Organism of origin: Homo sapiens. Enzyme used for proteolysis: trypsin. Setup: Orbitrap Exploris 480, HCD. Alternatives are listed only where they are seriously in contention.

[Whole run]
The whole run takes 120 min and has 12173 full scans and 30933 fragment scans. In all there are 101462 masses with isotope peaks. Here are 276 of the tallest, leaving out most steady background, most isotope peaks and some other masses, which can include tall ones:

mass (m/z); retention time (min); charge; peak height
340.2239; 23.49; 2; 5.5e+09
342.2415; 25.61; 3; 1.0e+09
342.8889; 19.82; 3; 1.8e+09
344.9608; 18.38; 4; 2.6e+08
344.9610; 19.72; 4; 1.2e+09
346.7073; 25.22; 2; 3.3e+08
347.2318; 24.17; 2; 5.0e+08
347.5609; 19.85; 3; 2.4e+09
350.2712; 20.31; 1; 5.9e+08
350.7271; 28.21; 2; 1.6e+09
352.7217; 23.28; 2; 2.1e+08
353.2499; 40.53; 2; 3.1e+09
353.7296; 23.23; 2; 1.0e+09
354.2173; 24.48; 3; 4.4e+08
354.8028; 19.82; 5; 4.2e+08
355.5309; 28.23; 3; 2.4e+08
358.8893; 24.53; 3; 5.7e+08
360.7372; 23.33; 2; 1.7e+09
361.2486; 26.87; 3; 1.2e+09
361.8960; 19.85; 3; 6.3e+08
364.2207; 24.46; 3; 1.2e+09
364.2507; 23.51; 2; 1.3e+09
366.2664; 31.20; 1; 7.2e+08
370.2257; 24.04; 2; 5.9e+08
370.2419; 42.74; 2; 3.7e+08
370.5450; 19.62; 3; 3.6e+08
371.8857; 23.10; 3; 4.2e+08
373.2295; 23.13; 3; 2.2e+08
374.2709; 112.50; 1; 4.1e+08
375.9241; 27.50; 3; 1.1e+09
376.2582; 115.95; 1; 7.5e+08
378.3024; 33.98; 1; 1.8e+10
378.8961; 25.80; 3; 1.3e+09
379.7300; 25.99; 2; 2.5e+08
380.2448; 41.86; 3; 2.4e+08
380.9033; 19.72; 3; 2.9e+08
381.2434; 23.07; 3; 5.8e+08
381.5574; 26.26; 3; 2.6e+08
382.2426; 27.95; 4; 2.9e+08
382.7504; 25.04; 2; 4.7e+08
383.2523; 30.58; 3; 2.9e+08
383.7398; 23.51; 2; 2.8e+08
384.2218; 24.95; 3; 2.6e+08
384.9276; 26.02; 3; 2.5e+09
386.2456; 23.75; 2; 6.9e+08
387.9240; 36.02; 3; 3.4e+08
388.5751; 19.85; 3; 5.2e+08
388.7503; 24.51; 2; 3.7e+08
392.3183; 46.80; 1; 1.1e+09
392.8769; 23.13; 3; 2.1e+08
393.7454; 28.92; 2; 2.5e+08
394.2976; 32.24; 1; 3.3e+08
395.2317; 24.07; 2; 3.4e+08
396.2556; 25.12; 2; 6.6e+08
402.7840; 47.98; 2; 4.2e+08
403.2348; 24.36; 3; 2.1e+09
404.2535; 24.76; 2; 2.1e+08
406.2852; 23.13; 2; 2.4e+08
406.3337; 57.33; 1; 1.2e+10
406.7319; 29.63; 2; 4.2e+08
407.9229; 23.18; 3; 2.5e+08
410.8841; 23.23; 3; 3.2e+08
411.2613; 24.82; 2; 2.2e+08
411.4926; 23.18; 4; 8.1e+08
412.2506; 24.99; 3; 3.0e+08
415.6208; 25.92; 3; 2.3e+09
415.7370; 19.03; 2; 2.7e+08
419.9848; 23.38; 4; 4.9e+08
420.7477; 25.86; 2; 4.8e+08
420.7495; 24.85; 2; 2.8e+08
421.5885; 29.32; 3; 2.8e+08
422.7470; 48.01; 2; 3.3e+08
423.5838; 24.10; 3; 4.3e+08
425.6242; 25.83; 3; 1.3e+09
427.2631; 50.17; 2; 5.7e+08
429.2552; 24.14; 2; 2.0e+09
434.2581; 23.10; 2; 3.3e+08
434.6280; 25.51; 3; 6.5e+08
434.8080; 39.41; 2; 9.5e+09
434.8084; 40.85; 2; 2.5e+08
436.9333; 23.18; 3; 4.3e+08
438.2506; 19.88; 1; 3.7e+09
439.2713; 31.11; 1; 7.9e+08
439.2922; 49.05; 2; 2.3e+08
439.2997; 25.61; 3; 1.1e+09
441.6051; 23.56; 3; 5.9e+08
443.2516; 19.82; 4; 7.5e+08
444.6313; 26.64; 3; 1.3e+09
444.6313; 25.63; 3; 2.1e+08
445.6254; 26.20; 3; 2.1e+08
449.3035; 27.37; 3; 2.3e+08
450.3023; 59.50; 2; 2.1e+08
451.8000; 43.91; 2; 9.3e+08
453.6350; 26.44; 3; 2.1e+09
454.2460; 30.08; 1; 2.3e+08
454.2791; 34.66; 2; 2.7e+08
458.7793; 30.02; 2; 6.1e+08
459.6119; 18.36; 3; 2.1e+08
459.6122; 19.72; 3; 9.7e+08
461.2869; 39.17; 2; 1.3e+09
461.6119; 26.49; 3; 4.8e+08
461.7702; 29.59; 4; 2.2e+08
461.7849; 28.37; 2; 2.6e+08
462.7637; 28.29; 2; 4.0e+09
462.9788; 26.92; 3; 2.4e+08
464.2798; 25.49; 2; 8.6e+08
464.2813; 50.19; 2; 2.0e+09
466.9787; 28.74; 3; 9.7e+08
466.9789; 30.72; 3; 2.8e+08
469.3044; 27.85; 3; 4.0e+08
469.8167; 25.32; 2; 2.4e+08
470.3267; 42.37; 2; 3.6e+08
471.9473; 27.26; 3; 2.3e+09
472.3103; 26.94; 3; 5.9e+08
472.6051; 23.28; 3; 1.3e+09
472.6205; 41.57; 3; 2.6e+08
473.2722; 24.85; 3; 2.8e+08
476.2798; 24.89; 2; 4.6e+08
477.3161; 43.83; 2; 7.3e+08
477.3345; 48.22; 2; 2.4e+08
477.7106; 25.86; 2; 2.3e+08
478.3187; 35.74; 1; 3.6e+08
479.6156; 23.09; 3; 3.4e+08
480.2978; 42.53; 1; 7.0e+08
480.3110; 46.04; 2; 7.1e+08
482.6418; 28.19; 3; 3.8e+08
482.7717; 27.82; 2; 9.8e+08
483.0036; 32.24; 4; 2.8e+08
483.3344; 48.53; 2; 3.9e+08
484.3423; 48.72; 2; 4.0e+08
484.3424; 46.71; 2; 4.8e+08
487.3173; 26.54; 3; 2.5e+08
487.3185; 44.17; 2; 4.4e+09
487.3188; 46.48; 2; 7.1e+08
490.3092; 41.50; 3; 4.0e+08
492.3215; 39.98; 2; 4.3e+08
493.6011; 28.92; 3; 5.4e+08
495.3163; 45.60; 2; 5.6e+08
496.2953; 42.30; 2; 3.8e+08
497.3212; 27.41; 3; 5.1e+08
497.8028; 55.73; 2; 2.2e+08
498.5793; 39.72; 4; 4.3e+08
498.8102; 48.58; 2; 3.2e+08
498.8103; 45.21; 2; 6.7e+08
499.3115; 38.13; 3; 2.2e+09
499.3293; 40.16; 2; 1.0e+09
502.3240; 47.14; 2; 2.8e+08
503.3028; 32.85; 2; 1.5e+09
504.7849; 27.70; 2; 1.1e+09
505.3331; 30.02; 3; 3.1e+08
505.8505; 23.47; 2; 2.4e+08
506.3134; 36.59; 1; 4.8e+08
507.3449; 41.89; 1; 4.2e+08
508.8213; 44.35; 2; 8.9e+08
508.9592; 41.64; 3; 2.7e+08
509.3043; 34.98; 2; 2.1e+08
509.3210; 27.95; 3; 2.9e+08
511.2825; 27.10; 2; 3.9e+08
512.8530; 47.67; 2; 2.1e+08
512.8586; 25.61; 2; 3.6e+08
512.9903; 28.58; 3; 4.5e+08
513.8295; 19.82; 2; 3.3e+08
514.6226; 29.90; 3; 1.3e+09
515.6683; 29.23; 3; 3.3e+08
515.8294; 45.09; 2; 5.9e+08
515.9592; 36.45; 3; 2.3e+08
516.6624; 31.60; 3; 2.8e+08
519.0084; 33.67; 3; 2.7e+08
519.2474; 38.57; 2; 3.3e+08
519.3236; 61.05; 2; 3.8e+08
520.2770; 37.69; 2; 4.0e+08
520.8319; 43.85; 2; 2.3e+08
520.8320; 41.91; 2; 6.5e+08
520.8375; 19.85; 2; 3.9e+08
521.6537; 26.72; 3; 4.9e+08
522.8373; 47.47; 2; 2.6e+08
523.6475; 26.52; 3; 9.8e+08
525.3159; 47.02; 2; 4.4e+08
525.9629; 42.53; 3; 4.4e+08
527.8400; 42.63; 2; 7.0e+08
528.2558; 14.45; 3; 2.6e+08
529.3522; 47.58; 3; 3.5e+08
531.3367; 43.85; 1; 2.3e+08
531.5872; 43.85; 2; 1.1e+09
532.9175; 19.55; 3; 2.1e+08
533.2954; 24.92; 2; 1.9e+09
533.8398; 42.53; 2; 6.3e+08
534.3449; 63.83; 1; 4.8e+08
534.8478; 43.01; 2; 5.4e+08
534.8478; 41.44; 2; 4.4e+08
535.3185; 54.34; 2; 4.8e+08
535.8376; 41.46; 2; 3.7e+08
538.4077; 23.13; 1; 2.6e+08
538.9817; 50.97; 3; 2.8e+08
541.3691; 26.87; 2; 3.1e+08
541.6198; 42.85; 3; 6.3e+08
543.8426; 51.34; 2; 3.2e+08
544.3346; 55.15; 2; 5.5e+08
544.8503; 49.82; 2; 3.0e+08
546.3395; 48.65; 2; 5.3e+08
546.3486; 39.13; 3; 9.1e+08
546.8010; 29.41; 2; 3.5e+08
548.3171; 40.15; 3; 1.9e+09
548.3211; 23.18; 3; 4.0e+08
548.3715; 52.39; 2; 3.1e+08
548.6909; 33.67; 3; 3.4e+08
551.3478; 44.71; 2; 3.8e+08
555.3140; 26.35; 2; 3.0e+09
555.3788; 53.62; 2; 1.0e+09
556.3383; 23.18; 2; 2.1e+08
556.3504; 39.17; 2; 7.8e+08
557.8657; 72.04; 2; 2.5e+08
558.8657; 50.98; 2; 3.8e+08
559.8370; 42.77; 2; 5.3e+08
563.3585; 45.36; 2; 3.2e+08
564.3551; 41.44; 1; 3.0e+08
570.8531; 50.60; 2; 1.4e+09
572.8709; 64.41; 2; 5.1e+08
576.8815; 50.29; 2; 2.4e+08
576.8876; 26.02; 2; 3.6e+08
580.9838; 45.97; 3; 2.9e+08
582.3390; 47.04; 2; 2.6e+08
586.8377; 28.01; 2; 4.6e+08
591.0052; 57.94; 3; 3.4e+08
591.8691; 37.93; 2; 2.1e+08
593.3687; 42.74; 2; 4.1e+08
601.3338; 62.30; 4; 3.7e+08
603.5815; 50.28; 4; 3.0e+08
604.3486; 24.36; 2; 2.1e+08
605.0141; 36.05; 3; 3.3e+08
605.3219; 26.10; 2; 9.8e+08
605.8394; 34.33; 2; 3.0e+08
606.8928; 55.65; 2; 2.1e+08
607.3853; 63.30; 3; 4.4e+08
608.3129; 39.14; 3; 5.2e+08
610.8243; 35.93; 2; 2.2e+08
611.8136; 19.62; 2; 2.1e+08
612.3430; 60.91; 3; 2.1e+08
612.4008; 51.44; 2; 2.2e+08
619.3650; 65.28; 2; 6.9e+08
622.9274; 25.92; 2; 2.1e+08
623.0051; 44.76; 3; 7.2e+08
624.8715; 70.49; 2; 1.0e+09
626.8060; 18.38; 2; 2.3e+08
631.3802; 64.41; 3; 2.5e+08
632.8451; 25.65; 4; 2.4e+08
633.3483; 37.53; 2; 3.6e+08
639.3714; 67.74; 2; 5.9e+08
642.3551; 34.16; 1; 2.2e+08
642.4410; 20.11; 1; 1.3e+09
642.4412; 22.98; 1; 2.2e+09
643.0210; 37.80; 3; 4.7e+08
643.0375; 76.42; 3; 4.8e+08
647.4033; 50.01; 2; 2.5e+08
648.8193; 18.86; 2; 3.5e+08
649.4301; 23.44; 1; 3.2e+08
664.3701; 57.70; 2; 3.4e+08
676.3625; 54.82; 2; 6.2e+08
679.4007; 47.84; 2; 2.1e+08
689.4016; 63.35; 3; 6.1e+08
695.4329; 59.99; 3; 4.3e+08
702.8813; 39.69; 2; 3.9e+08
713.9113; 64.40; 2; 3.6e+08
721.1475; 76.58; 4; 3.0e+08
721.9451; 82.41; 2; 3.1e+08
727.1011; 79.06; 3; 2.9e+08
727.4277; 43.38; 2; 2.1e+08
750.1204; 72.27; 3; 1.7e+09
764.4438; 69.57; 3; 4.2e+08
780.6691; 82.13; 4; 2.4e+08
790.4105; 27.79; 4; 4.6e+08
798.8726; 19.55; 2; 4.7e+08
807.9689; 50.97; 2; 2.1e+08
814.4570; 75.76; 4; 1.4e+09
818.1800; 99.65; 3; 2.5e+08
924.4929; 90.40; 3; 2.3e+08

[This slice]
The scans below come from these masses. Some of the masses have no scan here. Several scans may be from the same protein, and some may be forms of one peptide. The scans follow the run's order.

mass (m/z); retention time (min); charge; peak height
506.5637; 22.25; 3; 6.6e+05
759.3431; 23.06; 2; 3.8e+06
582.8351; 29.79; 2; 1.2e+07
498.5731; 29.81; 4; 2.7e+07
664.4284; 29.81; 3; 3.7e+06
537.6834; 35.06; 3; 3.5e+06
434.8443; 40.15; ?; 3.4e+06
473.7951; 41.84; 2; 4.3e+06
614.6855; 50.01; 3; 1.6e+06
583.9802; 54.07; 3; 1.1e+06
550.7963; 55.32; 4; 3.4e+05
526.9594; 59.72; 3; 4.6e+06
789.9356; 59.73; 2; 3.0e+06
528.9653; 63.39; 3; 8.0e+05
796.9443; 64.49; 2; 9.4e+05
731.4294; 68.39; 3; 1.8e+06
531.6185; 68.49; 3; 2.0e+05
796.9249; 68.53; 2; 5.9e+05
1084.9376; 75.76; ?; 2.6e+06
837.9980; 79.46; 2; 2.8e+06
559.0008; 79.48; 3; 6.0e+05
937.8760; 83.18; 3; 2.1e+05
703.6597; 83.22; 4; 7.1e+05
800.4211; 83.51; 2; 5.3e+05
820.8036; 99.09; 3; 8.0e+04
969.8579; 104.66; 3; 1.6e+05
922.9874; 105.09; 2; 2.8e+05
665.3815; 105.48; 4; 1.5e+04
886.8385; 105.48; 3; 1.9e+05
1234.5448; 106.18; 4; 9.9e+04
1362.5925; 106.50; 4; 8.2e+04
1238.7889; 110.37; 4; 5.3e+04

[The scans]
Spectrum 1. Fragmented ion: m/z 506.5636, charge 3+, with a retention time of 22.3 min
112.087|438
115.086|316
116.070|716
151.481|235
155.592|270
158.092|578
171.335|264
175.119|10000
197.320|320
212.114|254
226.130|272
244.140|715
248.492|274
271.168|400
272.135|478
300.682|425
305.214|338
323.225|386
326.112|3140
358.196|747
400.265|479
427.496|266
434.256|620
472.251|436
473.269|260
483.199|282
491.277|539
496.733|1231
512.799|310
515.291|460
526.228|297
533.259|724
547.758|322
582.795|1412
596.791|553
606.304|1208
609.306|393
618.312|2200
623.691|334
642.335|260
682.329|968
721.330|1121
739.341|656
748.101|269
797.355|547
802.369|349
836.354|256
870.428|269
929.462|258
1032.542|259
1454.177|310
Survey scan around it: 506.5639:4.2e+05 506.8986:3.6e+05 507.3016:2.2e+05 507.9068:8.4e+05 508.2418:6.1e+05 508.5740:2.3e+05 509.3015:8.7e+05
Best match: [TMTpro]-EGDDDRTVC[Trioxidation]R (90%)
From: Clusterin (CLU, P10909)
Peak annotations:
- 112.087: imm. R-17
- 158.092: y1-17
- 175.119: y1
- 244.140: internal DR-28
- 272.135: internal DR
- 305.214: tag ion
- 326.112: y2
- 434.256: b1
- 472.251: internal DRTV
- 473.269: b2-18
- 491.277: b2
- 496.733: b6^2
- 526.228: y4
- 596.791: b8^2
- 606.304: b3
- 682.329: y5
- 721.330: b4
- 797.355: y6
- 836.354: b5

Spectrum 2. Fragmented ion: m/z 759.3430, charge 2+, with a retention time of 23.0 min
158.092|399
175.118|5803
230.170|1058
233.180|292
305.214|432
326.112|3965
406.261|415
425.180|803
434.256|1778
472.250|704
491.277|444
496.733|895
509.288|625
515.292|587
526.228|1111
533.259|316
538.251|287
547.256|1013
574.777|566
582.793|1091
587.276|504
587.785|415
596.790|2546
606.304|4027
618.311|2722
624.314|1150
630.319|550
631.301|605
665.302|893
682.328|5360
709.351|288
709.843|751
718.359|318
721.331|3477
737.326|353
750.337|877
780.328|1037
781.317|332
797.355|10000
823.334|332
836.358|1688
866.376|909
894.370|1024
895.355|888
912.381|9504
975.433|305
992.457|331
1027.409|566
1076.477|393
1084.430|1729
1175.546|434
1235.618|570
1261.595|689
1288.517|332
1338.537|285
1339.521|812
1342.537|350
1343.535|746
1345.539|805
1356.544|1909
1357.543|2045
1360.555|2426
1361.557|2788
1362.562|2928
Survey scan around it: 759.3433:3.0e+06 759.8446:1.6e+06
Same neutral mass as scan 1, in a different charge state. The peaks in common include that scan's b5, b6^2, b8^2, y1, y2, y4, y5 and y6.
Best match: [TMTpro]-EGDDDRTVC[Trioxidation]R (90%)
From: Clusterin (CLU, P10909)
Peak annotations:
- 158.092: y1-17
- 175.118: y1
- 305.214: tag ion
- 326.112: y2
- 406.261: a1
- 425.180: y3
- 434.256: b1
- 472.250: internal DRTV
- 491.277: b2
- 496.733: b6^2
- 526.228: y4
- 538.251: b7-18^2
- 547.256: b7^2
- 587.785: b8-18^2
- 596.790: b8^2
- 606.304: b3
- 665.302: y5-17
- 682.328: y5
- 721.331: b4
- 750.337: p-18^2
- 780.328: y6-17
- 797.355: y6
- 836.358: b5
- 894.370: y7-18
- 895.355: y7-17
- 912.381: y7
- 975.433: b6-17
- 992.457: b6
- 1027.409: y8
- 1076.477: b7-17
- 1084.430: y9
- 1175.546: b8-17

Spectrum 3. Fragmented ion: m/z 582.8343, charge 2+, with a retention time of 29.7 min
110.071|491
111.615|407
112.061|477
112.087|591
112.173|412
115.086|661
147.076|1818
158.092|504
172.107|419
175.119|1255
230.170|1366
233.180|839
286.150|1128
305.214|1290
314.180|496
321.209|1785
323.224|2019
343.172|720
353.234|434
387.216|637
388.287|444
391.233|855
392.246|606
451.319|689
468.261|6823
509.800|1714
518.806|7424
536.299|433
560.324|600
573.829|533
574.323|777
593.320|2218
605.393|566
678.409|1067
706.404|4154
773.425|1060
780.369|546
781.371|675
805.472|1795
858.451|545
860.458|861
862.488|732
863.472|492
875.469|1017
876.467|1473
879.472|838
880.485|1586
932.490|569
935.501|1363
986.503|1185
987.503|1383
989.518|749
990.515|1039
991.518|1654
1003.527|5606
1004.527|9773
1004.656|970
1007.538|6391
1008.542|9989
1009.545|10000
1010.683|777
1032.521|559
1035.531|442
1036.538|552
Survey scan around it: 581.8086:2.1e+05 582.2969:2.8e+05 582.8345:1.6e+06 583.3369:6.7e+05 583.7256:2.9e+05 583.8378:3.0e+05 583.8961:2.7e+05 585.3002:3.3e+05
Best match: [TMTpro]-SGSGLVGRQ (99%)
From: Clusterin (CLU, P10909)
Peak annotations:
- 112.087: imm. R-17
- 147.076: y1
- 286.150: y2-17
- 305.214: tag ion
- 343.172: y3-17
- 387.216: y8^2
- 392.246: b1
- 509.800: b8^2
- 536.299: b3
- 573.829: p-18^2
- 574.323: p-17^2
- 593.320: b4
- 678.409: a5
- 706.404: b5
- 773.425: y8
- 805.472: b6
- 862.488: b7

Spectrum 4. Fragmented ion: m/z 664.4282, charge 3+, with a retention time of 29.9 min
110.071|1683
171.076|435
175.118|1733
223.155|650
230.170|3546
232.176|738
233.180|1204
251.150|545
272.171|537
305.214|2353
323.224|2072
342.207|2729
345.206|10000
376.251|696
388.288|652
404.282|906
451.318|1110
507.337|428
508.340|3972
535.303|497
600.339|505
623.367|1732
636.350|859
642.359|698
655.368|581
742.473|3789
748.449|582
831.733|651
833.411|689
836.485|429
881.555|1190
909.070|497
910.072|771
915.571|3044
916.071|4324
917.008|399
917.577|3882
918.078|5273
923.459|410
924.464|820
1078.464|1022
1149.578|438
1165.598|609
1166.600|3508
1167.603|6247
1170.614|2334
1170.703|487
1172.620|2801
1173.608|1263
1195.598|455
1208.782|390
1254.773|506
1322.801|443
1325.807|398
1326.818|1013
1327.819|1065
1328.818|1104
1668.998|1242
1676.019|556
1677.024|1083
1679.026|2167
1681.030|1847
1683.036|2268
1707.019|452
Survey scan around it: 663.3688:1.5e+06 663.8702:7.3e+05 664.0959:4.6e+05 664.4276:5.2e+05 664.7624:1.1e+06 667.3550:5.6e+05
Best match: [TMTpro]-AQK[TMTpro]K[TMTpro]DGK[TMTpro] (90%)
From: Histone H2B type 1-D (H2BC5, P58876) (or a close relative)
Peak annotations:
- 305.214: tag ion
- 376.251: b1
- 451.318: y1
- 508.340: y2
- 623.367: y3
- 742.473: b5^2

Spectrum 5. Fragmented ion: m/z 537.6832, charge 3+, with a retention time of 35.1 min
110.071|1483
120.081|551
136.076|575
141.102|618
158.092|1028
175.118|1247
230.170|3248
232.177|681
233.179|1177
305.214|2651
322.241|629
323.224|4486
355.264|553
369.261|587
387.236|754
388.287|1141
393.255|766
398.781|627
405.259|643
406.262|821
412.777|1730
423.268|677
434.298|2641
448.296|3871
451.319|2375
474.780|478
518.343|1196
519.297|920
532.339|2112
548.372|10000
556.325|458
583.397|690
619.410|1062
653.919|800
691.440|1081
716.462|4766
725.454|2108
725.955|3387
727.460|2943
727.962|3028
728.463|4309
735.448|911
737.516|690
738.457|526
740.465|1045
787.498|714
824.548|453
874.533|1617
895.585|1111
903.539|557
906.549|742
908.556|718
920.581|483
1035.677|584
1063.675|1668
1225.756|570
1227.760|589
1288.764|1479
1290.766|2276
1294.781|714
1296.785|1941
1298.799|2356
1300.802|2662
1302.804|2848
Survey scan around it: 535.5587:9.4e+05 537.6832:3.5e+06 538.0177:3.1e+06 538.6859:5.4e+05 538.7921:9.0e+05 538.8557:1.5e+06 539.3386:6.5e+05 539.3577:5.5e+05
Best match: [TMTpro]-K[TMTpro]SAPAPK[TMTpro] (99%)
From: Histone H2B type 1-D (H2BC5, P58876) (or a close relative)
Peak annotations:
- 305.214: tag ion
- 369.261: b1^2
- 412.777: b2^2
- 448.296: b3^2
- 451.319: y1
- 532.339: b5^2
- 548.372: y2
- 619.410: y3
- 716.462: y4
- 737.516: b1
- 787.498: y5
- 824.548: b2
- 874.533: y6
- 895.585: b3
- 1035.677: a5
- 1063.675: b5

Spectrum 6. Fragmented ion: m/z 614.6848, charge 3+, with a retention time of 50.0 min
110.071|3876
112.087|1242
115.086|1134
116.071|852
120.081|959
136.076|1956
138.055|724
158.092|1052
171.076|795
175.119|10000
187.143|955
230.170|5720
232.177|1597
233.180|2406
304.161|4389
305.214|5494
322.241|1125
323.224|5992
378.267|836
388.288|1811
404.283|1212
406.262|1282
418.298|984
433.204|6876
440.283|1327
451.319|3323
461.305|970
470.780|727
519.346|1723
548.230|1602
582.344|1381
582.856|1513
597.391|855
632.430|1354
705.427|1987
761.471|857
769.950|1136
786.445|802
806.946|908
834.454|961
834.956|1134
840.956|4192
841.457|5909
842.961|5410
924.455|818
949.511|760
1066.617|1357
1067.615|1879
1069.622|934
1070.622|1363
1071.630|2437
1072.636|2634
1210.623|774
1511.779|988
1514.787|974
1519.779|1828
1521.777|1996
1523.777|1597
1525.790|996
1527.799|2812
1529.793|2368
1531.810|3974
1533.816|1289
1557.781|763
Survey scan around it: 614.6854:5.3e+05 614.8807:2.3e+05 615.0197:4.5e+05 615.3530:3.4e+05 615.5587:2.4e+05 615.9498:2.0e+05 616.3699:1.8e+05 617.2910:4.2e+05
Best match: [TMTpro]-TLIEK[TMTpro]TN[Deamidated]EER (99%)
From: Clusterin (CLU, P10909)
Peak annotations:
- 112.087: imm. R-17
- 158.092: y1-17
- 175.119: y1
- 304.161: y2
- 305.214: tag ion
- 378.267: a1
- 406.262: b1
- 433.204: y3
- 519.346: b2
- 548.230: y4
- 597.391: b5^2
- 632.430: b3
- 705.427: b7^2
- 761.471: b4
- 769.950: b8^2
- 1210.623: y7

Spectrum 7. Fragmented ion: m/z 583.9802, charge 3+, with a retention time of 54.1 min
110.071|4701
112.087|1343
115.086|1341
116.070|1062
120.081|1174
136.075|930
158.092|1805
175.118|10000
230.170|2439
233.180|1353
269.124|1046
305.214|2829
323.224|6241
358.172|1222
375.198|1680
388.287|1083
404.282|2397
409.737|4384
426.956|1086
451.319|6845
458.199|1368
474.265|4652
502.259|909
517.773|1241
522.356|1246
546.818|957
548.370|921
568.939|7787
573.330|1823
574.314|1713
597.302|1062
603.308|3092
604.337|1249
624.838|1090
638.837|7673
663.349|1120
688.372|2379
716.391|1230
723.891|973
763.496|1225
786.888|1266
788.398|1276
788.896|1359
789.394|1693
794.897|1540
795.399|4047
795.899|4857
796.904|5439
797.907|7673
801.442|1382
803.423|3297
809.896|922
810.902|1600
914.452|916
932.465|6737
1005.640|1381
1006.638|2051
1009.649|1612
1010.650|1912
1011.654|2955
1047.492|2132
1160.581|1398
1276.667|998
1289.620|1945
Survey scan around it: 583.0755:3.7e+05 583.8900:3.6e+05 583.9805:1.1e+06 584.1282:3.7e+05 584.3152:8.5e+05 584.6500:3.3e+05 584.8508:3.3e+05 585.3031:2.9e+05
Best match: [TMTpro]-RELDESLQ[Deamidated]VAER (99%)
From: Clusterin (CLU, P10909)
Peak annotations:
- 112.087: imm. R-17
- 158.092: y1-17
- 175.118: y1
- 305.214: tag ion
- 358.172: y3-17
- 375.198: y3
- 409.737: b4^2
- 474.265: y4
- 517.773: b6^2
- 573.330: b2-17
- 574.314: b7^2
- 603.308: y5
- 638.837: b8^2
- 688.372: b9^2
- 716.391: y6
- 723.891: b10^2
- 801.442: b4-17
- 803.423: y7
- 914.452: y8-18
- 932.465: y8
- 1047.492: y9
- 1160.581: y10
- 1276.667: b8
- 1289.620: y11

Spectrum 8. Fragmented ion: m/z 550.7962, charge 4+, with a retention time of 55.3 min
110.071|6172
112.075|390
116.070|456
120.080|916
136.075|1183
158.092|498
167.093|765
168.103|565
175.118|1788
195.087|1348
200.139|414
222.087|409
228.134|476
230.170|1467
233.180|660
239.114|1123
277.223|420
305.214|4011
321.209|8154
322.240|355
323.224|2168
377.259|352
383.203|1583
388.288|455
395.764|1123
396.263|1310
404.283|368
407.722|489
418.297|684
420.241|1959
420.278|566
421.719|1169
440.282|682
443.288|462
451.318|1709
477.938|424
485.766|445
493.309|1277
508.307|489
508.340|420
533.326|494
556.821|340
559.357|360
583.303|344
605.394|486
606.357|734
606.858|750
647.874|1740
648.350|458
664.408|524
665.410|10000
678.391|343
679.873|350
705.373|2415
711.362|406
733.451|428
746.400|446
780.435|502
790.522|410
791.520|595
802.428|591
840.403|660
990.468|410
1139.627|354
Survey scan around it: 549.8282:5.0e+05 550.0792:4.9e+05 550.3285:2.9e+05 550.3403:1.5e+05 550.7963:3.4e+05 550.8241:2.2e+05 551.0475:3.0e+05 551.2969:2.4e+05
Best match: [TMTpro]-DIDGHM[Oxidation]VNLDK[TMTpro]YR (99%)
From: Phospholipid hydroperoxide glutathione peroxidase GPX4 (GPX4, P36969)
Peak annotations:
- 110.071: imm. H
- 136.075: imm. Y
- 158.092: y1-17
- 175.118: y1
- 305.214: tag ion
- 420.241: b1
- 421.719: b5^2
- 533.326: b2
- 556.821: y6^2
- 606.357: y7^2
- 606.858: y7^2 isotope
- 647.874: y8-64^2
- 648.350: b3
- 679.873: y8^2
- 705.373: b4

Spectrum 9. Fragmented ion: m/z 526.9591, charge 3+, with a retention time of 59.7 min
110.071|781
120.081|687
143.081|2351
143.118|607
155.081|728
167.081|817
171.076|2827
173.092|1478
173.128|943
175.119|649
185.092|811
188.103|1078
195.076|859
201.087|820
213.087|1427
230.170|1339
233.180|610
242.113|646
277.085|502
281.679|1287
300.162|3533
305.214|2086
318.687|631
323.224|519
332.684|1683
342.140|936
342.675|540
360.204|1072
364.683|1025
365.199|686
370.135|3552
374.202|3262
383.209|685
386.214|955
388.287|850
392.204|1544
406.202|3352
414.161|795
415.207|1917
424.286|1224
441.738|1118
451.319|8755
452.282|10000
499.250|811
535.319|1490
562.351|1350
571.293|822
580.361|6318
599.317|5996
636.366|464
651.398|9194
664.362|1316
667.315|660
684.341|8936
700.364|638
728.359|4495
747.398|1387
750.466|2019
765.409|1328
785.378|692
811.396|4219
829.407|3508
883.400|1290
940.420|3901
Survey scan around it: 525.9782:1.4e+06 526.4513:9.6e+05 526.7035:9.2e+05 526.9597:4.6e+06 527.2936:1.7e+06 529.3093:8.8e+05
Best match: [TMTpro]-FM[Oxidation]ETVAEK[TMTpro] (99%)
From: Clusterin (CLU, P10909)
Peak annotations:
- 120.081: imm. F
- 173.092: internal AE-28
- 201.087: internal AE
- 277.085: internal M[Oxidation]E
- 281.679: y2-18^2
- 305.214: tag ion
- 424.286: a1
- 451.319: y1
- 452.282: b1
- 535.319: b2-64
- 562.351: y2-18
- 580.361: y2
- 599.317: b2
- 651.398: y3
- 664.362: b3-64
- 700.364: a3
- 728.359: b3
- 750.466: y4
- 765.409: b4-64
- 811.396: b4-18
- 829.407: b4

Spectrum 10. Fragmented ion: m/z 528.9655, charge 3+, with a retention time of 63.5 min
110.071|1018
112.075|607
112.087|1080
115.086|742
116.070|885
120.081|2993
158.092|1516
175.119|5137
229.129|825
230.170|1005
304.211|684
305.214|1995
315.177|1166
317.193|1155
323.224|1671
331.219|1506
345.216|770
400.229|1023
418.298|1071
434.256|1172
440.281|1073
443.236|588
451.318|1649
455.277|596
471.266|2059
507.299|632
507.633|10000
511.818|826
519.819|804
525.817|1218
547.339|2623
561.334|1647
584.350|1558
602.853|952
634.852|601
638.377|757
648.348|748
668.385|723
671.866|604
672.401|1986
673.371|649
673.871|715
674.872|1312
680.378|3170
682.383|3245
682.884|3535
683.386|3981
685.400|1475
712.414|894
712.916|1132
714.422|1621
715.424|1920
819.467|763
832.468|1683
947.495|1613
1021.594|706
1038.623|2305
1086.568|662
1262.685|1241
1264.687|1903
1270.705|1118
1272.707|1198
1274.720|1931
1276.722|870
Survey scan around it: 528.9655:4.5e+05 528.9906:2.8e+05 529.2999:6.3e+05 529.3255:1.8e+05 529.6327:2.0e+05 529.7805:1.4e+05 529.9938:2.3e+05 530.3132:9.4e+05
Best match: [TMTpro]-LRDFTLAM[Oxidation]AAR (99%)
From: Olfactomedin-like protein 3 (OLFML3, Q9NRN5)
Peak annotations:
- 112.087: imm. R-17
- 120.081: imm. F
- 158.092: y1-17
- 175.119: y1
- 229.129: y2-17
- 305.214: tag ion
- 317.193: y3
- 345.216: b3^2
- 400.229: y4-64
- 418.298: b1
- 471.266: y5-64
- 507.633: p-64^3
- 525.817: b6^2
- 561.334: b7^2
- 584.350: y6-64
- 634.852: b8^2
- 648.348: y6
- 672.401: b3-17
- 685.400: y7-64
- 819.467: b4-17
- 832.468: y8-64
- 947.495: y9-64

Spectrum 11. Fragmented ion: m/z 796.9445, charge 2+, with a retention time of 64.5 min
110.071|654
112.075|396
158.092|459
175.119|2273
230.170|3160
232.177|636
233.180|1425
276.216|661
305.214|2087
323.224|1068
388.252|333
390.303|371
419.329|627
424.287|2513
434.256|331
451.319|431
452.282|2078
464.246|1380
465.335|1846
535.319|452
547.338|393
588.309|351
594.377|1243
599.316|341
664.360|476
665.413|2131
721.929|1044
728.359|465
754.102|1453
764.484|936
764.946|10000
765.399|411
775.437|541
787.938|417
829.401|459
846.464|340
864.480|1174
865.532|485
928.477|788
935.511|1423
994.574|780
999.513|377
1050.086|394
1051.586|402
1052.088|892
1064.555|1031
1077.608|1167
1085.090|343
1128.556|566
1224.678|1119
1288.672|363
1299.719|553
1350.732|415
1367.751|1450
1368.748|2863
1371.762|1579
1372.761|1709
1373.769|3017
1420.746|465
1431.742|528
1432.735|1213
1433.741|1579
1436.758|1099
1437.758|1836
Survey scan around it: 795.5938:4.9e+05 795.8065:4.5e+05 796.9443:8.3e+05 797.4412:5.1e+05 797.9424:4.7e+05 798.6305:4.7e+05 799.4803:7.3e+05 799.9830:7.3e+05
Against scan 9, this peptide measures about 14.02 Da heavier. The peaks in common include scan 9's b1, b2, b3, b4 and y1. Moved by the same mass: scan 9's y2 to 594.377, y3 to 665.413, y4 to 764.484.
Best match: [TMTpro]-FM[Oxidation]ETVAE[Methyl]K[TMTpro] (90%)
From: Clusterin (CLU, P10909)
Peak annotations:
- 305.214: tag ion
- 424.287: a1
- 451.319: y1
- 452.282: b1
- 535.319: b2-64
- 594.377: y2
- 599.316: b2
- 664.360: b3-64
- 665.413: y3
- 728.359: b3
- 764.484: y4
- 764.946: p-64^2
- 787.938: p-18^2
- 829.401: b4
- 864.480: b5-64
- 865.532: y5
- 928.477: b5
- 935.511: b6-64
- 994.574: y6
- 999.513: b6
- 1077.608: y7-64

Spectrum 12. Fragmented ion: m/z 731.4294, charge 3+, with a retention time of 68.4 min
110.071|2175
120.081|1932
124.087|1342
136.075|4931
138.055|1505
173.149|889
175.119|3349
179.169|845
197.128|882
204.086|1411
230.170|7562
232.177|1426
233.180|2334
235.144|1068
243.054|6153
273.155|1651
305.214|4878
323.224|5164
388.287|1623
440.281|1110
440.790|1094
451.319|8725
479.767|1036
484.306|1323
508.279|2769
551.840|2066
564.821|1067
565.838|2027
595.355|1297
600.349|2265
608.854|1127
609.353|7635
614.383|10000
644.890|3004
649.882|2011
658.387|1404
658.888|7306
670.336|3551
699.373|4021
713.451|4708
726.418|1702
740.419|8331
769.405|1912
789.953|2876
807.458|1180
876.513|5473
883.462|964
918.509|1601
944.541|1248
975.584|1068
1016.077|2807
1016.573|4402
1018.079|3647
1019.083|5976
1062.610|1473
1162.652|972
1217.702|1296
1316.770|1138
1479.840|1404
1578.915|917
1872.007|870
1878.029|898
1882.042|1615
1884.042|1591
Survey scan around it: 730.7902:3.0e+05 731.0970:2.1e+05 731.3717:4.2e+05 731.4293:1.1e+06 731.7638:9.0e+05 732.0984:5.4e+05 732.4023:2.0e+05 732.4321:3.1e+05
Best match: [TMTpro]-K[TMTpro]E[Methyl]SYSVYVYK[TMTpro] (90%)
From: Histone H2B type 1-D (H2BC5, P58876) (or a close relative)
Peak annotations:
- 136.075: imm. Y
- 305.214: tag ion
- 440.790: b2^2
- 451.319: y1
- 484.306: b3^2
- 565.838: b4^2
- 600.349: b5-18^2
- 609.353: b5^2
- 614.383: y2
- 649.882: b6-18^2
- 658.888: b6^2
- 713.451: y3
- 740.419: b7^2
- 789.953: b8^2
- 876.513: y4
- 975.584: y5
- 1062.610: y6
- 1217.702: b5
- 1316.770: b6
- 1479.840: b7

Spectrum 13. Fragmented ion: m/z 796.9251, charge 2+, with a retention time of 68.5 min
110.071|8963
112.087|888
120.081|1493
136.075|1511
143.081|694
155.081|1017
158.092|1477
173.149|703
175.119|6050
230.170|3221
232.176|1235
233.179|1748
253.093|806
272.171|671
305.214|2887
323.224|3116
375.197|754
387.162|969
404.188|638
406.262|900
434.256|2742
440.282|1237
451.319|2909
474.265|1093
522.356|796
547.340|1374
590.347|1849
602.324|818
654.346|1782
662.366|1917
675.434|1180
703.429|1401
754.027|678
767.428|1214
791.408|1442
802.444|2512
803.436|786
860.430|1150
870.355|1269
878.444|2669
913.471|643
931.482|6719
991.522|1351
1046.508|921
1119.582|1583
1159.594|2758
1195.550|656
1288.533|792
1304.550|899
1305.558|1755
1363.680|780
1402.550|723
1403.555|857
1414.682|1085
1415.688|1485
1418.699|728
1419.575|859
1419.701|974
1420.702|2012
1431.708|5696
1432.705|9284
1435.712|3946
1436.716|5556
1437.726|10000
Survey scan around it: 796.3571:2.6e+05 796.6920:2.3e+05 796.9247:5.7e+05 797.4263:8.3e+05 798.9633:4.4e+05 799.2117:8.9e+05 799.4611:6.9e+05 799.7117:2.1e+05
Relative to scan 7, this peptide measures about 157.08 Da lighter. The peaks in common include that scan's y1, y3 and y4. Moved by the same mass: scan 7's b8 to 1119.582 (b7 here).
Best match: [TMTpro]-ELDESLQVAER (99%)
From: Clusterin (CLU, P10909)
Peak annotations:
- 112.087: imm. R-17
- 158.092: y1-17
- 175.119: y1
- 305.214: tag ion
- 375.197: y3
- 406.262: a1
- 434.256: b1
- 474.265: y4
- 547.340: b2
- 602.324: y5
- 662.366: b3
- 791.408: b4
- 802.444: y7
- 860.430: b5-18
- 878.444: b5
- 913.471: y8-18
- 931.482: y8
- 991.522: b6
- 1046.508: y9
- 1119.582: b7
- 1159.594: y10

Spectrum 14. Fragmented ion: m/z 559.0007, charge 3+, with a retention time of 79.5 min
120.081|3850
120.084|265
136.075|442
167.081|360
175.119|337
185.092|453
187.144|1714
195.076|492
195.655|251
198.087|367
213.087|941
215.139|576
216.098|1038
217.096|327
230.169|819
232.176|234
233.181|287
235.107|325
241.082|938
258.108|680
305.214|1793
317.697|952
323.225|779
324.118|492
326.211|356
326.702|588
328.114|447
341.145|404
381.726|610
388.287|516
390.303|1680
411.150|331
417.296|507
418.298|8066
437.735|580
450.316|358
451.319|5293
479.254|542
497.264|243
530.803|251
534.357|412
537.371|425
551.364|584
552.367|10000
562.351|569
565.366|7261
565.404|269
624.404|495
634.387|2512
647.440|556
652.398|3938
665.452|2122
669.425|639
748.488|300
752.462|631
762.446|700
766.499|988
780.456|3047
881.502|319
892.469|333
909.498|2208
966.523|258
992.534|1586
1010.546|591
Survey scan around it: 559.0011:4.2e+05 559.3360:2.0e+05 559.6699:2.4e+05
Best match: [TMTpro]-IFSQETLTK[TMTpro] (99%)
From: Prenylcysteine oxidase 1 (PCYOX1, Q9UHG3)
Peak annotations:
- 120.081: imm. F
- 187.144: internal TL-28
- 198.087: internal SQ-18
- 215.139: internal TL
- 216.098: internal SQ
- 217.096: internal FS-18
- 235.107: internal FS
- 258.108: internal QE
- 305.214: tag ion
- 390.303: a1
- 418.298: b1
- 451.319: y1
- 534.357: y2-18
- 537.371: a2
- 552.367: y2
- 565.366: b2
- 624.404: a3
- 634.387: b3-18
- 647.440: y3-18
- 652.398: b3
- 665.452: y3
- 748.488: y4-18
- 752.462: a4
- 762.446: b4-18
- 766.499: y4
- 780.456: b4
- 881.502: a5
- 892.469: b5-17
- 909.498: b5
- 992.534: b6-18
- 1010.546: b6

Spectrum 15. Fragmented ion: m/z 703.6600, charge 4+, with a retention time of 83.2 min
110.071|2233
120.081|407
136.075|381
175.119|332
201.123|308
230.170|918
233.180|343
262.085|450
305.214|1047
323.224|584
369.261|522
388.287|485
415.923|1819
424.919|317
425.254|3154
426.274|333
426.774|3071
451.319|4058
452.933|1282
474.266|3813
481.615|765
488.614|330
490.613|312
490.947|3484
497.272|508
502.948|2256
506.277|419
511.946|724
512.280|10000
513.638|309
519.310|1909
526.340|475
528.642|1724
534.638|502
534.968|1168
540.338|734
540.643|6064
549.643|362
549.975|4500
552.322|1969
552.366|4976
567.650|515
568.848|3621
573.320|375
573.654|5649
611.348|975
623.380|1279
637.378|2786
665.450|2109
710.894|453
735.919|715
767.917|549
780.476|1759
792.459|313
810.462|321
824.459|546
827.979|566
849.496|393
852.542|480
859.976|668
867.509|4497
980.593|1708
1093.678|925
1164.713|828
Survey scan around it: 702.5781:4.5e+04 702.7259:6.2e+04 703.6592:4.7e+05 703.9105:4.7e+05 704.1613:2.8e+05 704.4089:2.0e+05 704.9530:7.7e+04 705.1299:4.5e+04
Best match: [TMTpro]-K[TMTpro]N[Deamidated]GGLGHM[Oxidation]NIALLSDLTK[TMTpro] (99%)
From: Thioredoxin-dependent peroxide reductase, mitochondrial (PRDX3, P30048)
Peak annotations:
- 110.071: imm. H
- 201.123: internal LS
- 262.085: internal M[Oxidation]N
- 305.214: tag ion
- 369.261: b1^2
- 425.254: b7^3
- 426.774: b2^2
- 451.319: y1
- 474.266: b8^3
- 512.280: b9^3
- 540.338: b5^2
- 549.975: b10^3
- 552.366: y2
- 568.848: b6^2
- 573.654: b11^3
- 611.348: b12^3
- 637.378: b7^2
- 665.450: y3
- 710.894: b8^2
- 767.917: b9^2
- 780.476: y4
- 824.459: b10^2
- 849.496: y5-18
- 852.542: b2
- 859.976: b11^2
- 867.509: y5
- 980.593: y6
- 1093.678: y7
- 1164.713: y8

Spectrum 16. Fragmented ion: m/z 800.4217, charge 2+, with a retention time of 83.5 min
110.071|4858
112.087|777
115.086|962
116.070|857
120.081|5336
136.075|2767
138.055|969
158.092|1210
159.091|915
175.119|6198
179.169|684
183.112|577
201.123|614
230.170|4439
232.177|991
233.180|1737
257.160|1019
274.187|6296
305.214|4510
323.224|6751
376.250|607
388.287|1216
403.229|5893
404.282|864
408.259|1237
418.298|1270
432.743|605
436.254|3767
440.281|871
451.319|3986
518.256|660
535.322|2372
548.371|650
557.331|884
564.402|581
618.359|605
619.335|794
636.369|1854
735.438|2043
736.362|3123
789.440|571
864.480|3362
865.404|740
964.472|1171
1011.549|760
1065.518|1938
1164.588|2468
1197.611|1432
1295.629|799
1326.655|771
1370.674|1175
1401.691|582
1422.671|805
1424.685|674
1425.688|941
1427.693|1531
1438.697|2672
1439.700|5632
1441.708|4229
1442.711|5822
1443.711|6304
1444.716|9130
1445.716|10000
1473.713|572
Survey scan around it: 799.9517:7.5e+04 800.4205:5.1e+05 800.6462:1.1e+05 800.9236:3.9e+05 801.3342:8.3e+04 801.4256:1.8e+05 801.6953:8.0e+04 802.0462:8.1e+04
Best match: [TMTpro]-MVTVEFADEVR (99%)
From: Fermitin family homolog 2 (FERMT2, Q96AC1)
Peak annotations:
- 112.087: imm. R-17
- 120.081: imm. F
- 158.092: y1-17
- 175.119: y1
- 257.160: y2-17
- 274.187: y2
- 305.214: tag ion
- 403.229: y3
- 408.259: a1
- 436.254: b1
- 518.256: y4
- 535.322: b2
- 618.359: b3-18
- 636.369: b3
- 735.438: b4
- 736.362: y6
- 864.480: b5
- 865.404: y7
- 964.472: y8
- 1011.549: b6
- 1065.518: y9
- 1164.588: y10
- 1197.611: b8
- 1326.655: b9

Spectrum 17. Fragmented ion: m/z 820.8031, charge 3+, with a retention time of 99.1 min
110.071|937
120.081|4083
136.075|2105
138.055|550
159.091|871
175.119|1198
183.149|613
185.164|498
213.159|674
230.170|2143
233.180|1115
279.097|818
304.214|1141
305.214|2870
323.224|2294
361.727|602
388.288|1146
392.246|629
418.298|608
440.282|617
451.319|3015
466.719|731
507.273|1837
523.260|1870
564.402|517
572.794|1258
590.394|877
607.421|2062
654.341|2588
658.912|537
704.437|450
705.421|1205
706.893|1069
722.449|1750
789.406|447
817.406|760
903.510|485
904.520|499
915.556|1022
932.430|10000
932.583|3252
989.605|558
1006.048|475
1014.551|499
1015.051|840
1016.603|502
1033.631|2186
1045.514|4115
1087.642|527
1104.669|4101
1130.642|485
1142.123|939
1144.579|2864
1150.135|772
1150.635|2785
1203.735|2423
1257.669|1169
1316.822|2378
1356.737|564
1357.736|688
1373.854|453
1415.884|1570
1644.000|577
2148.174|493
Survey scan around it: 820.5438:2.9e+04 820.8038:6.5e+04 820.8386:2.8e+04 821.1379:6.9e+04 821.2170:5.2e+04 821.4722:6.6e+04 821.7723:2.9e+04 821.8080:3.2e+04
Best match: [TMTpro]-SDFYDIVLVATPLN[Deamidated]RK[TMTpro] (99%)
From: Prenylcysteine oxidase 1 (PCYOX1, Q9UHG3)
Peak annotations:
- 120.081: imm. F
- 136.075: imm. Y
- 185.164: internal IV-28
- 213.159: internal IV
- 279.097: internal YD
- 304.214: y2^2
- 305.214: tag ion
- 361.727: y3^2
- 392.246: b1
- 451.319: y1
- 507.273: b2
- 590.394: y2-17
- 607.421: y2
- 654.341: b3
- 658.912: y9^2
- 704.437: y3-18
- 705.421: y3-17
- 722.449: y3
- 789.406: a4
- 817.406: b4
- 915.556: y5-17
- 932.430: b5
- 932.583: y5
- 1016.603: y6-17
- 1033.631: y6
- 1045.514: b6
- 1087.642: y7-17
- 1104.669: y7
- 1144.579: b7
- 1203.735: y8
- 1257.669: b8
- 1316.822: y9
- 1356.737: b9
- 1357.736: b9 isotope
- 1415.884: y10
- 1644.000: y12

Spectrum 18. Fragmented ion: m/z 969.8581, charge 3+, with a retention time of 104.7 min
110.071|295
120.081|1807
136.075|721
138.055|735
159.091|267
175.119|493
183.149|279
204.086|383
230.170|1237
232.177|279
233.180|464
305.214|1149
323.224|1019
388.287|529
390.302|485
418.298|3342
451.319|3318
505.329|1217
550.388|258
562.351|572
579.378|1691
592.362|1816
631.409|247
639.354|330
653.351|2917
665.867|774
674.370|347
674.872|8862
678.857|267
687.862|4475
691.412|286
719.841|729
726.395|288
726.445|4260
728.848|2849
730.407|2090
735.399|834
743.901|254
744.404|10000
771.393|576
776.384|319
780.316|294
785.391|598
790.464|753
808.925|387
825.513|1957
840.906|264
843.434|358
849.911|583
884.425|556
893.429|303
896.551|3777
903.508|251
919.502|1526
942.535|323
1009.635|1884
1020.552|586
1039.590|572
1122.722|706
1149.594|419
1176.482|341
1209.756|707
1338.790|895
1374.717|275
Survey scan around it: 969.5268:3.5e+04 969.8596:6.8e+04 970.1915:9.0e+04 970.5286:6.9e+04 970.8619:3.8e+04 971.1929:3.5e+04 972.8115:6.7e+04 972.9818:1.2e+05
Best match: [TMTpro]-ISSPTETERC[Trioxidation]IESLIAVFQK[TMTpro] (90%)
From: Protein S100-A11 (S100A11, P31949)
Peak annotations:
- 120.081: imm. F
- 305.214: tag ion
- 390.302: a1
- 418.298: b1
- 451.319: y1
- 505.329: b2
- 562.351: y2-17
- 579.378: y2
- 592.362: b3
- 653.351: b9^2
- 719.841: b10-18^2
- 726.445: y3
- 728.848: b10^2
- 776.384: b11-18^2
- 785.391: b11^2
- 790.464: b5
- 825.513: y4
- 840.906: b12-18^2
- 849.911: b12^2
- 884.425: b13-18^2
- 893.429: b13^2
- 896.551: y5
- 919.502: b6
- 1009.635: y6
- 1020.552: b7
- 1122.722: y7
- 1149.594: b8
- 1209.756: y8
- 1338.790: y9

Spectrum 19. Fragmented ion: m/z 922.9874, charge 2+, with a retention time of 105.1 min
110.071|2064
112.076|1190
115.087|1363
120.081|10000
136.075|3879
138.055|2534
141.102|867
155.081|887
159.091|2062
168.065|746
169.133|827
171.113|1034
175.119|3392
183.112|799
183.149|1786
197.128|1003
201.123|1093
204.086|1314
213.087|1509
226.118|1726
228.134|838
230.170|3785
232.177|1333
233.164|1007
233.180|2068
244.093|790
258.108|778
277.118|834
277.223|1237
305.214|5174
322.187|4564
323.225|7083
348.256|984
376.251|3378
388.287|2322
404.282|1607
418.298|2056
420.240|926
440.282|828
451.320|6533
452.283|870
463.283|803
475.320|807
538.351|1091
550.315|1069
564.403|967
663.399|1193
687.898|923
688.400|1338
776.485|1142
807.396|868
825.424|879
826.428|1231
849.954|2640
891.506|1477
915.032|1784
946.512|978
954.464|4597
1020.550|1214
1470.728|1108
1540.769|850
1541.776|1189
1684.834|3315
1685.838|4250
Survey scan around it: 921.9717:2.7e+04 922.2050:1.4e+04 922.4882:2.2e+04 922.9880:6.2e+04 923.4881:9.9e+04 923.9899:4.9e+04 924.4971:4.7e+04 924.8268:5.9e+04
Best match: [TMTpro]-ASSIIDELFQDRF (99%)
From: Clusterin (CLU, P10909)
Peak annotations:
- 120.081: imm. F
- 305.214: tag ion
- 322.187: y2
- 348.256: a1
- 376.251: b1
- 463.283: b2
- 550.315: b3
- 663.399: b4
- 776.485: b5
- 825.424: y6
- 891.506: b6
- 954.464: y7
- 1020.550: b7

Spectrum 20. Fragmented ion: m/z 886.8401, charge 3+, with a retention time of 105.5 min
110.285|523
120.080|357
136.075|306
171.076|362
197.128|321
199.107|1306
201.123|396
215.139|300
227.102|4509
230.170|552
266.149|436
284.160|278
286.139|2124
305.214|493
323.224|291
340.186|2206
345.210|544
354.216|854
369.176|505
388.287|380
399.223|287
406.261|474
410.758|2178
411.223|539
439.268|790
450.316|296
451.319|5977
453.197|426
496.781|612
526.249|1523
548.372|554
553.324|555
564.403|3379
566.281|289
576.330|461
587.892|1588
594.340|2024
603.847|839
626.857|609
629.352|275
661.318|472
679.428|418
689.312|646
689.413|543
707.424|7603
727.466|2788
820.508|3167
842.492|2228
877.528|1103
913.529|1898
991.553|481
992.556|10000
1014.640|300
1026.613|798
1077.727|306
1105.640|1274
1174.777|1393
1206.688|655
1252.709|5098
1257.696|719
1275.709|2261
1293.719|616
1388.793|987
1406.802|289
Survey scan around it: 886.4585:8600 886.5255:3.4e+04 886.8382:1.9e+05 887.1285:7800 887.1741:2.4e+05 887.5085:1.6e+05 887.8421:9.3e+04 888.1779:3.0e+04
Best match: [TMTpro]-TSTILGDITSIPELADYIK[TMTpro] (99%)
From: Fermitin family homolog 2 (FERMT2, Q96AC1)
Peak annotations:
- 136.075: imm. Y
- 197.128: internal TI-18
- 199.107: internal PE-28
- 201.123: internal SI
- 215.139: internal TI
- 227.102: internal PE
- 286.139: internal LGD
- 305.214: tag ion
- 340.186: internal IPE
- 399.223: internal ILGD
- 406.261: b1
- 411.223: internal PELA
- 451.319: y1
- 526.249: internal PELAD
- 564.403: y2
- 576.330: b3-18
- 594.340: b3
- 626.857: y8^2
- 679.428: a4
- 689.312: internal PELADY
- 689.413: b4-18
- 707.424: b4
- 727.466: y3
- 820.508: b5
- 842.492: y4
- 877.528: b6
- 913.529: y5
- 992.556: b7
- 1026.613: y6
- 1105.640: b8
- 1206.688: b9
- 1252.709: y8
- 1275.709: b10-18
- 1293.719: b10
- 1388.793: b11-18
- 1406.802: b11

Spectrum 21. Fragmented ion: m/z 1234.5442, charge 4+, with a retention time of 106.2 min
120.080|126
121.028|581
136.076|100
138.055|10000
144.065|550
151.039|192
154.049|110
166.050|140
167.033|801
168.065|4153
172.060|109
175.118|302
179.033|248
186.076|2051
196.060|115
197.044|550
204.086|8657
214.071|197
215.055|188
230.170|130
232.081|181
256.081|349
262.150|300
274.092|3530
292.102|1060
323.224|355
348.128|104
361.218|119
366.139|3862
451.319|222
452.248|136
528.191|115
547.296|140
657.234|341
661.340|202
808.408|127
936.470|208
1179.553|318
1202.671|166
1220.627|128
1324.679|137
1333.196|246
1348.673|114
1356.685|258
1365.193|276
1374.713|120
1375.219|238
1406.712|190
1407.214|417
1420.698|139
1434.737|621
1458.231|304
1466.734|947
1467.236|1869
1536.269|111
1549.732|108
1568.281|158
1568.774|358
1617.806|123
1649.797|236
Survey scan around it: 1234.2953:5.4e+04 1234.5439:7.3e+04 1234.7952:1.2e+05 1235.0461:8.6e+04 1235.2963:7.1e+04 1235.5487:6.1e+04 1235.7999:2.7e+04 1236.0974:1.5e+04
Best match: [TMTpro]-M[Oxidation]LN[Glycan:HexNAc4Hex5NeuAc2]TSSLLEQLNEQFNWVSR picked at isotope +1 (90%)
From: Clusterin (CLU, P10909)
Peak annotations:
- 120.080: imm. F
- 138.055: HexNAc fragment oxonium
- 144.065: HexNAc fragment oxonium
- 168.065: HexNAc-2H2O oxonium
- 175.118: y1
- 186.076: HexNAc-H2O oxonium
- 204.086: HexNAc oxonium
- 262.150: y2
- 274.092: NeuAc-H2O oxonium
- 292.102: NeuAc oxonium
- 361.218: y3
- 366.139: HexHexNAc oxonium
- 452.248: b1
- 528.191: Hex2HexNAc oxonium
- 547.296: y4
- 657.234: HexHexNAcNeuAc oxonium
- 661.340: y5
- 808.408: y6
- 936.470: y7
- 1179.553: y9
- 1365.193: Y0^2
- 1420.698: y11
- 1466.734: Y1^2
- 1467.236: Y1^2 isotope
- 1549.732: y12
- 1568.281: Y2^2
- 1568.774: Y2^2 isotope

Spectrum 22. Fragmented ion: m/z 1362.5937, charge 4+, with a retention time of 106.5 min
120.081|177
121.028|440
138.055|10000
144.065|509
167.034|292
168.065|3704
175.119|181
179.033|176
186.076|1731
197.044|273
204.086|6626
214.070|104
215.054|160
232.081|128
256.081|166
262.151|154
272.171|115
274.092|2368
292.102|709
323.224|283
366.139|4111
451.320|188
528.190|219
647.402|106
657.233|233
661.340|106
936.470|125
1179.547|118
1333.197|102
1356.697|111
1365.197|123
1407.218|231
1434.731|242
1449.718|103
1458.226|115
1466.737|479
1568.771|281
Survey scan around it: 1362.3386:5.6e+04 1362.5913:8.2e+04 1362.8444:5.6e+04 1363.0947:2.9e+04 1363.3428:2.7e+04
Best match: [TMTpro]-M[Oxidation]LNTSSLLEQLNEQFNWVSR, glycosylated (about 2718 Da of glycan, composition uncertain) (90%)
From: Clusterin (CLU, P10909)
Peak annotations:
- 120.081: imm. F
- 138.055: HexNAc fragment oxonium
- 144.065: HexNAc fragment oxonium
- 168.065: HexNAc-2H2O oxonium
- 175.119: y1
- 186.076: HexNAc-H2O oxonium
- 204.086: HexNAc oxonium
- 262.151: y2
- 366.139: HexHexNAc oxonium
- 528.190: Hex2HexNAc oxonium
- 661.340: y5
- 936.470: y7
- 1179.547: y9
- 1365.197: Y0^2
- 1466.737: Y1^2

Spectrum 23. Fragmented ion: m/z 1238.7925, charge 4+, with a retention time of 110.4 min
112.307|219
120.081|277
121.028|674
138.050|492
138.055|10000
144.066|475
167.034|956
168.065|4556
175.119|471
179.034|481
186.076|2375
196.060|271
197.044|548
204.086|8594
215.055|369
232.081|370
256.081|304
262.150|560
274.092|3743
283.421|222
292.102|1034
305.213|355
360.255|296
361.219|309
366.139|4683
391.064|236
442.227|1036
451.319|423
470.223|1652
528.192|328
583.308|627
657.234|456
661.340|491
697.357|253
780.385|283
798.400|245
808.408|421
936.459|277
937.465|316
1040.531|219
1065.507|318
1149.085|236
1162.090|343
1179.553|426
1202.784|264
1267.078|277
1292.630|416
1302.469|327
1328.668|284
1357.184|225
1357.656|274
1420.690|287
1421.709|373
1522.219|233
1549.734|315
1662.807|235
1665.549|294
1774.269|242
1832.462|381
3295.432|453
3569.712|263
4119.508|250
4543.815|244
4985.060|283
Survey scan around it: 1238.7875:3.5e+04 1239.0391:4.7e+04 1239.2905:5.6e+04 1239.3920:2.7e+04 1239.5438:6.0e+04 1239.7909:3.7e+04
Best match: unidentified

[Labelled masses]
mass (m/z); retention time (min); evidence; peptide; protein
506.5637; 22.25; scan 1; [TMTpro]-EGDDDRTVC[Trioxidation]R; CLU
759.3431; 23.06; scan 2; [TMTpro]-EGDDDRTVC[Trioxidation]R; CLU
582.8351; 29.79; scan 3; [TMTpro]-SGSGLVGRQ; CLU
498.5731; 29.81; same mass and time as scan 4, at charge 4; [TMTpro]-AQK[TMTpro]K[TMTpro]DGK[TMTpro]; H2BC5 (or a close relative)
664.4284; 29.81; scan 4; [TMTpro]-AQK[TMTpro]K[TMTpro]DGK[TMTpro]; H2BC5 (or a close relative)
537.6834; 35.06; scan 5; [TMTpro]-K[TMTpro]SAPAPK[TMTpro]; H2BC5 (or a close relative)
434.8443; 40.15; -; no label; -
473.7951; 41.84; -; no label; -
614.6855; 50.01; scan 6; [TMTpro]-TLIEK[TMTpro]TN[Deamidated]EER; CLU
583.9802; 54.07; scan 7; [TMTpro]-RELDESLQ[Deamidated]VAER; CLU
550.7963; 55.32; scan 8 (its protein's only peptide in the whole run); [TMTpro]-DIDGHM[Oxidation]VNLDK[TMTpro]YR; GPX4 (rests on one peptide)
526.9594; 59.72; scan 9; [TMTpro]-FM[Oxidation]ETVAEK[TMTpro]; CLU
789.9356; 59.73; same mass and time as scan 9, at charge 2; [TMTpro]-FM[Oxidation]ETVAEK[TMTpro]; CLU
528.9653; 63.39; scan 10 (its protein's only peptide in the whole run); [TMTpro]-LRDFTLAM[Oxidation]AAR; OLFML3 (rests on one peptide)
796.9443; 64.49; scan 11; [TMTpro]-FM[Oxidation]ETVAE[Methyl]K[TMTpro]; CLU
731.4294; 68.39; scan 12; [TMTpro]-K[TMTpro]E[Methyl]SYSVYVYK[TMTpro]; H2BC5 (or a close relative)
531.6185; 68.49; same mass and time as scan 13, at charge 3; [TMTpro]-ELDESLQVAER; CLU
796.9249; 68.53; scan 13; [TMTpro]-ELDESLQVAER; CLU
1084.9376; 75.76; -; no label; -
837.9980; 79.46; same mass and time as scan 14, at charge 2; [TMTpro]-IFSQETLTK[TMTpro]; PCYOX1
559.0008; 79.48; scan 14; [TMTpro]-IFSQETLTK[TMTpro]; PCYOX1
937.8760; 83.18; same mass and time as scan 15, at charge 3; [TMTpro]-K[TMTpro]N[Deamidated]GGLGHM[Oxidation]NIALLSDLTK[TMTpro]; PRDX3
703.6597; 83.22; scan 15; [TMTpro]-K[TMTpro]N[Deamidated]GGLGHM[Oxidation]NIALLSDLTK[TMTpro]; PRDX3
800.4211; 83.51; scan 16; [TMTpro]-MVTVEFADEVR; FERMT2
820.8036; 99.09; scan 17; [TMTpro]-SDFYDIVLVATPLN[Deamidated]RK[TMTpro]; PCYOX1
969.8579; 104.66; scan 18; [TMTpro]-ISSPTETERC[Trioxidation]IESLIAVFQK[TMTpro]; S100A11
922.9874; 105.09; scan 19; [TMTpro]-ASSIIDELFQDRF; CLU
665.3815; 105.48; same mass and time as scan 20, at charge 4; [TMTpro]-TSTILGDITSIPELADYIK[TMTpro]; FERMT2
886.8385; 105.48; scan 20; [TMTpro]-TSTILGDITSIPELADYIK[TMTpro]; FERMT2
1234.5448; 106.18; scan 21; [TMTpro]-M[Oxidation]LN[Glycan:HexNAc4Hex5NeuAc2]TSSLLEQLNEQFNWVSR picked at isotope +1; CLU
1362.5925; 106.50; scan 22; [TMTpro]-M[Oxidation]LNTSSLLEQLNEQFNWVSR plus an N-glycan near 2718 Da; its composition is open; CLU
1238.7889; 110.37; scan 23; no label; -

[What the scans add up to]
- Scans 1, 2, 3, 6, 7, 9, 11, 13, 19, 21 and 22: 8 peptides of Clusterin (CLU, P10909). These scans cover residues 58-67, 131-139, 183-195, 277-286, 325-336, 352-371 and 430-437 of its 449 residues.
- Scans 4, 5 and 12: 3 peptides of Histone H2B type 1-D (H2BC5, P58876). These scans cover residues 6-12, 22-28 and 35-44 of its 126 residues. Each could also come from a close relative.
- Scans 14 and 17: 2 peptides of Prenylcysteine oxidase 1 (PCYOX1, Q9UHG3). These scans cover residues 305-320 and 407-415 of its 505 residues.
- Scans 16 and 20: 2 peptides of Fermitin family homolog 2 (FERMT2, Q96AC1). These scans cover residues 362-380 and 623-633 of its 680 residues.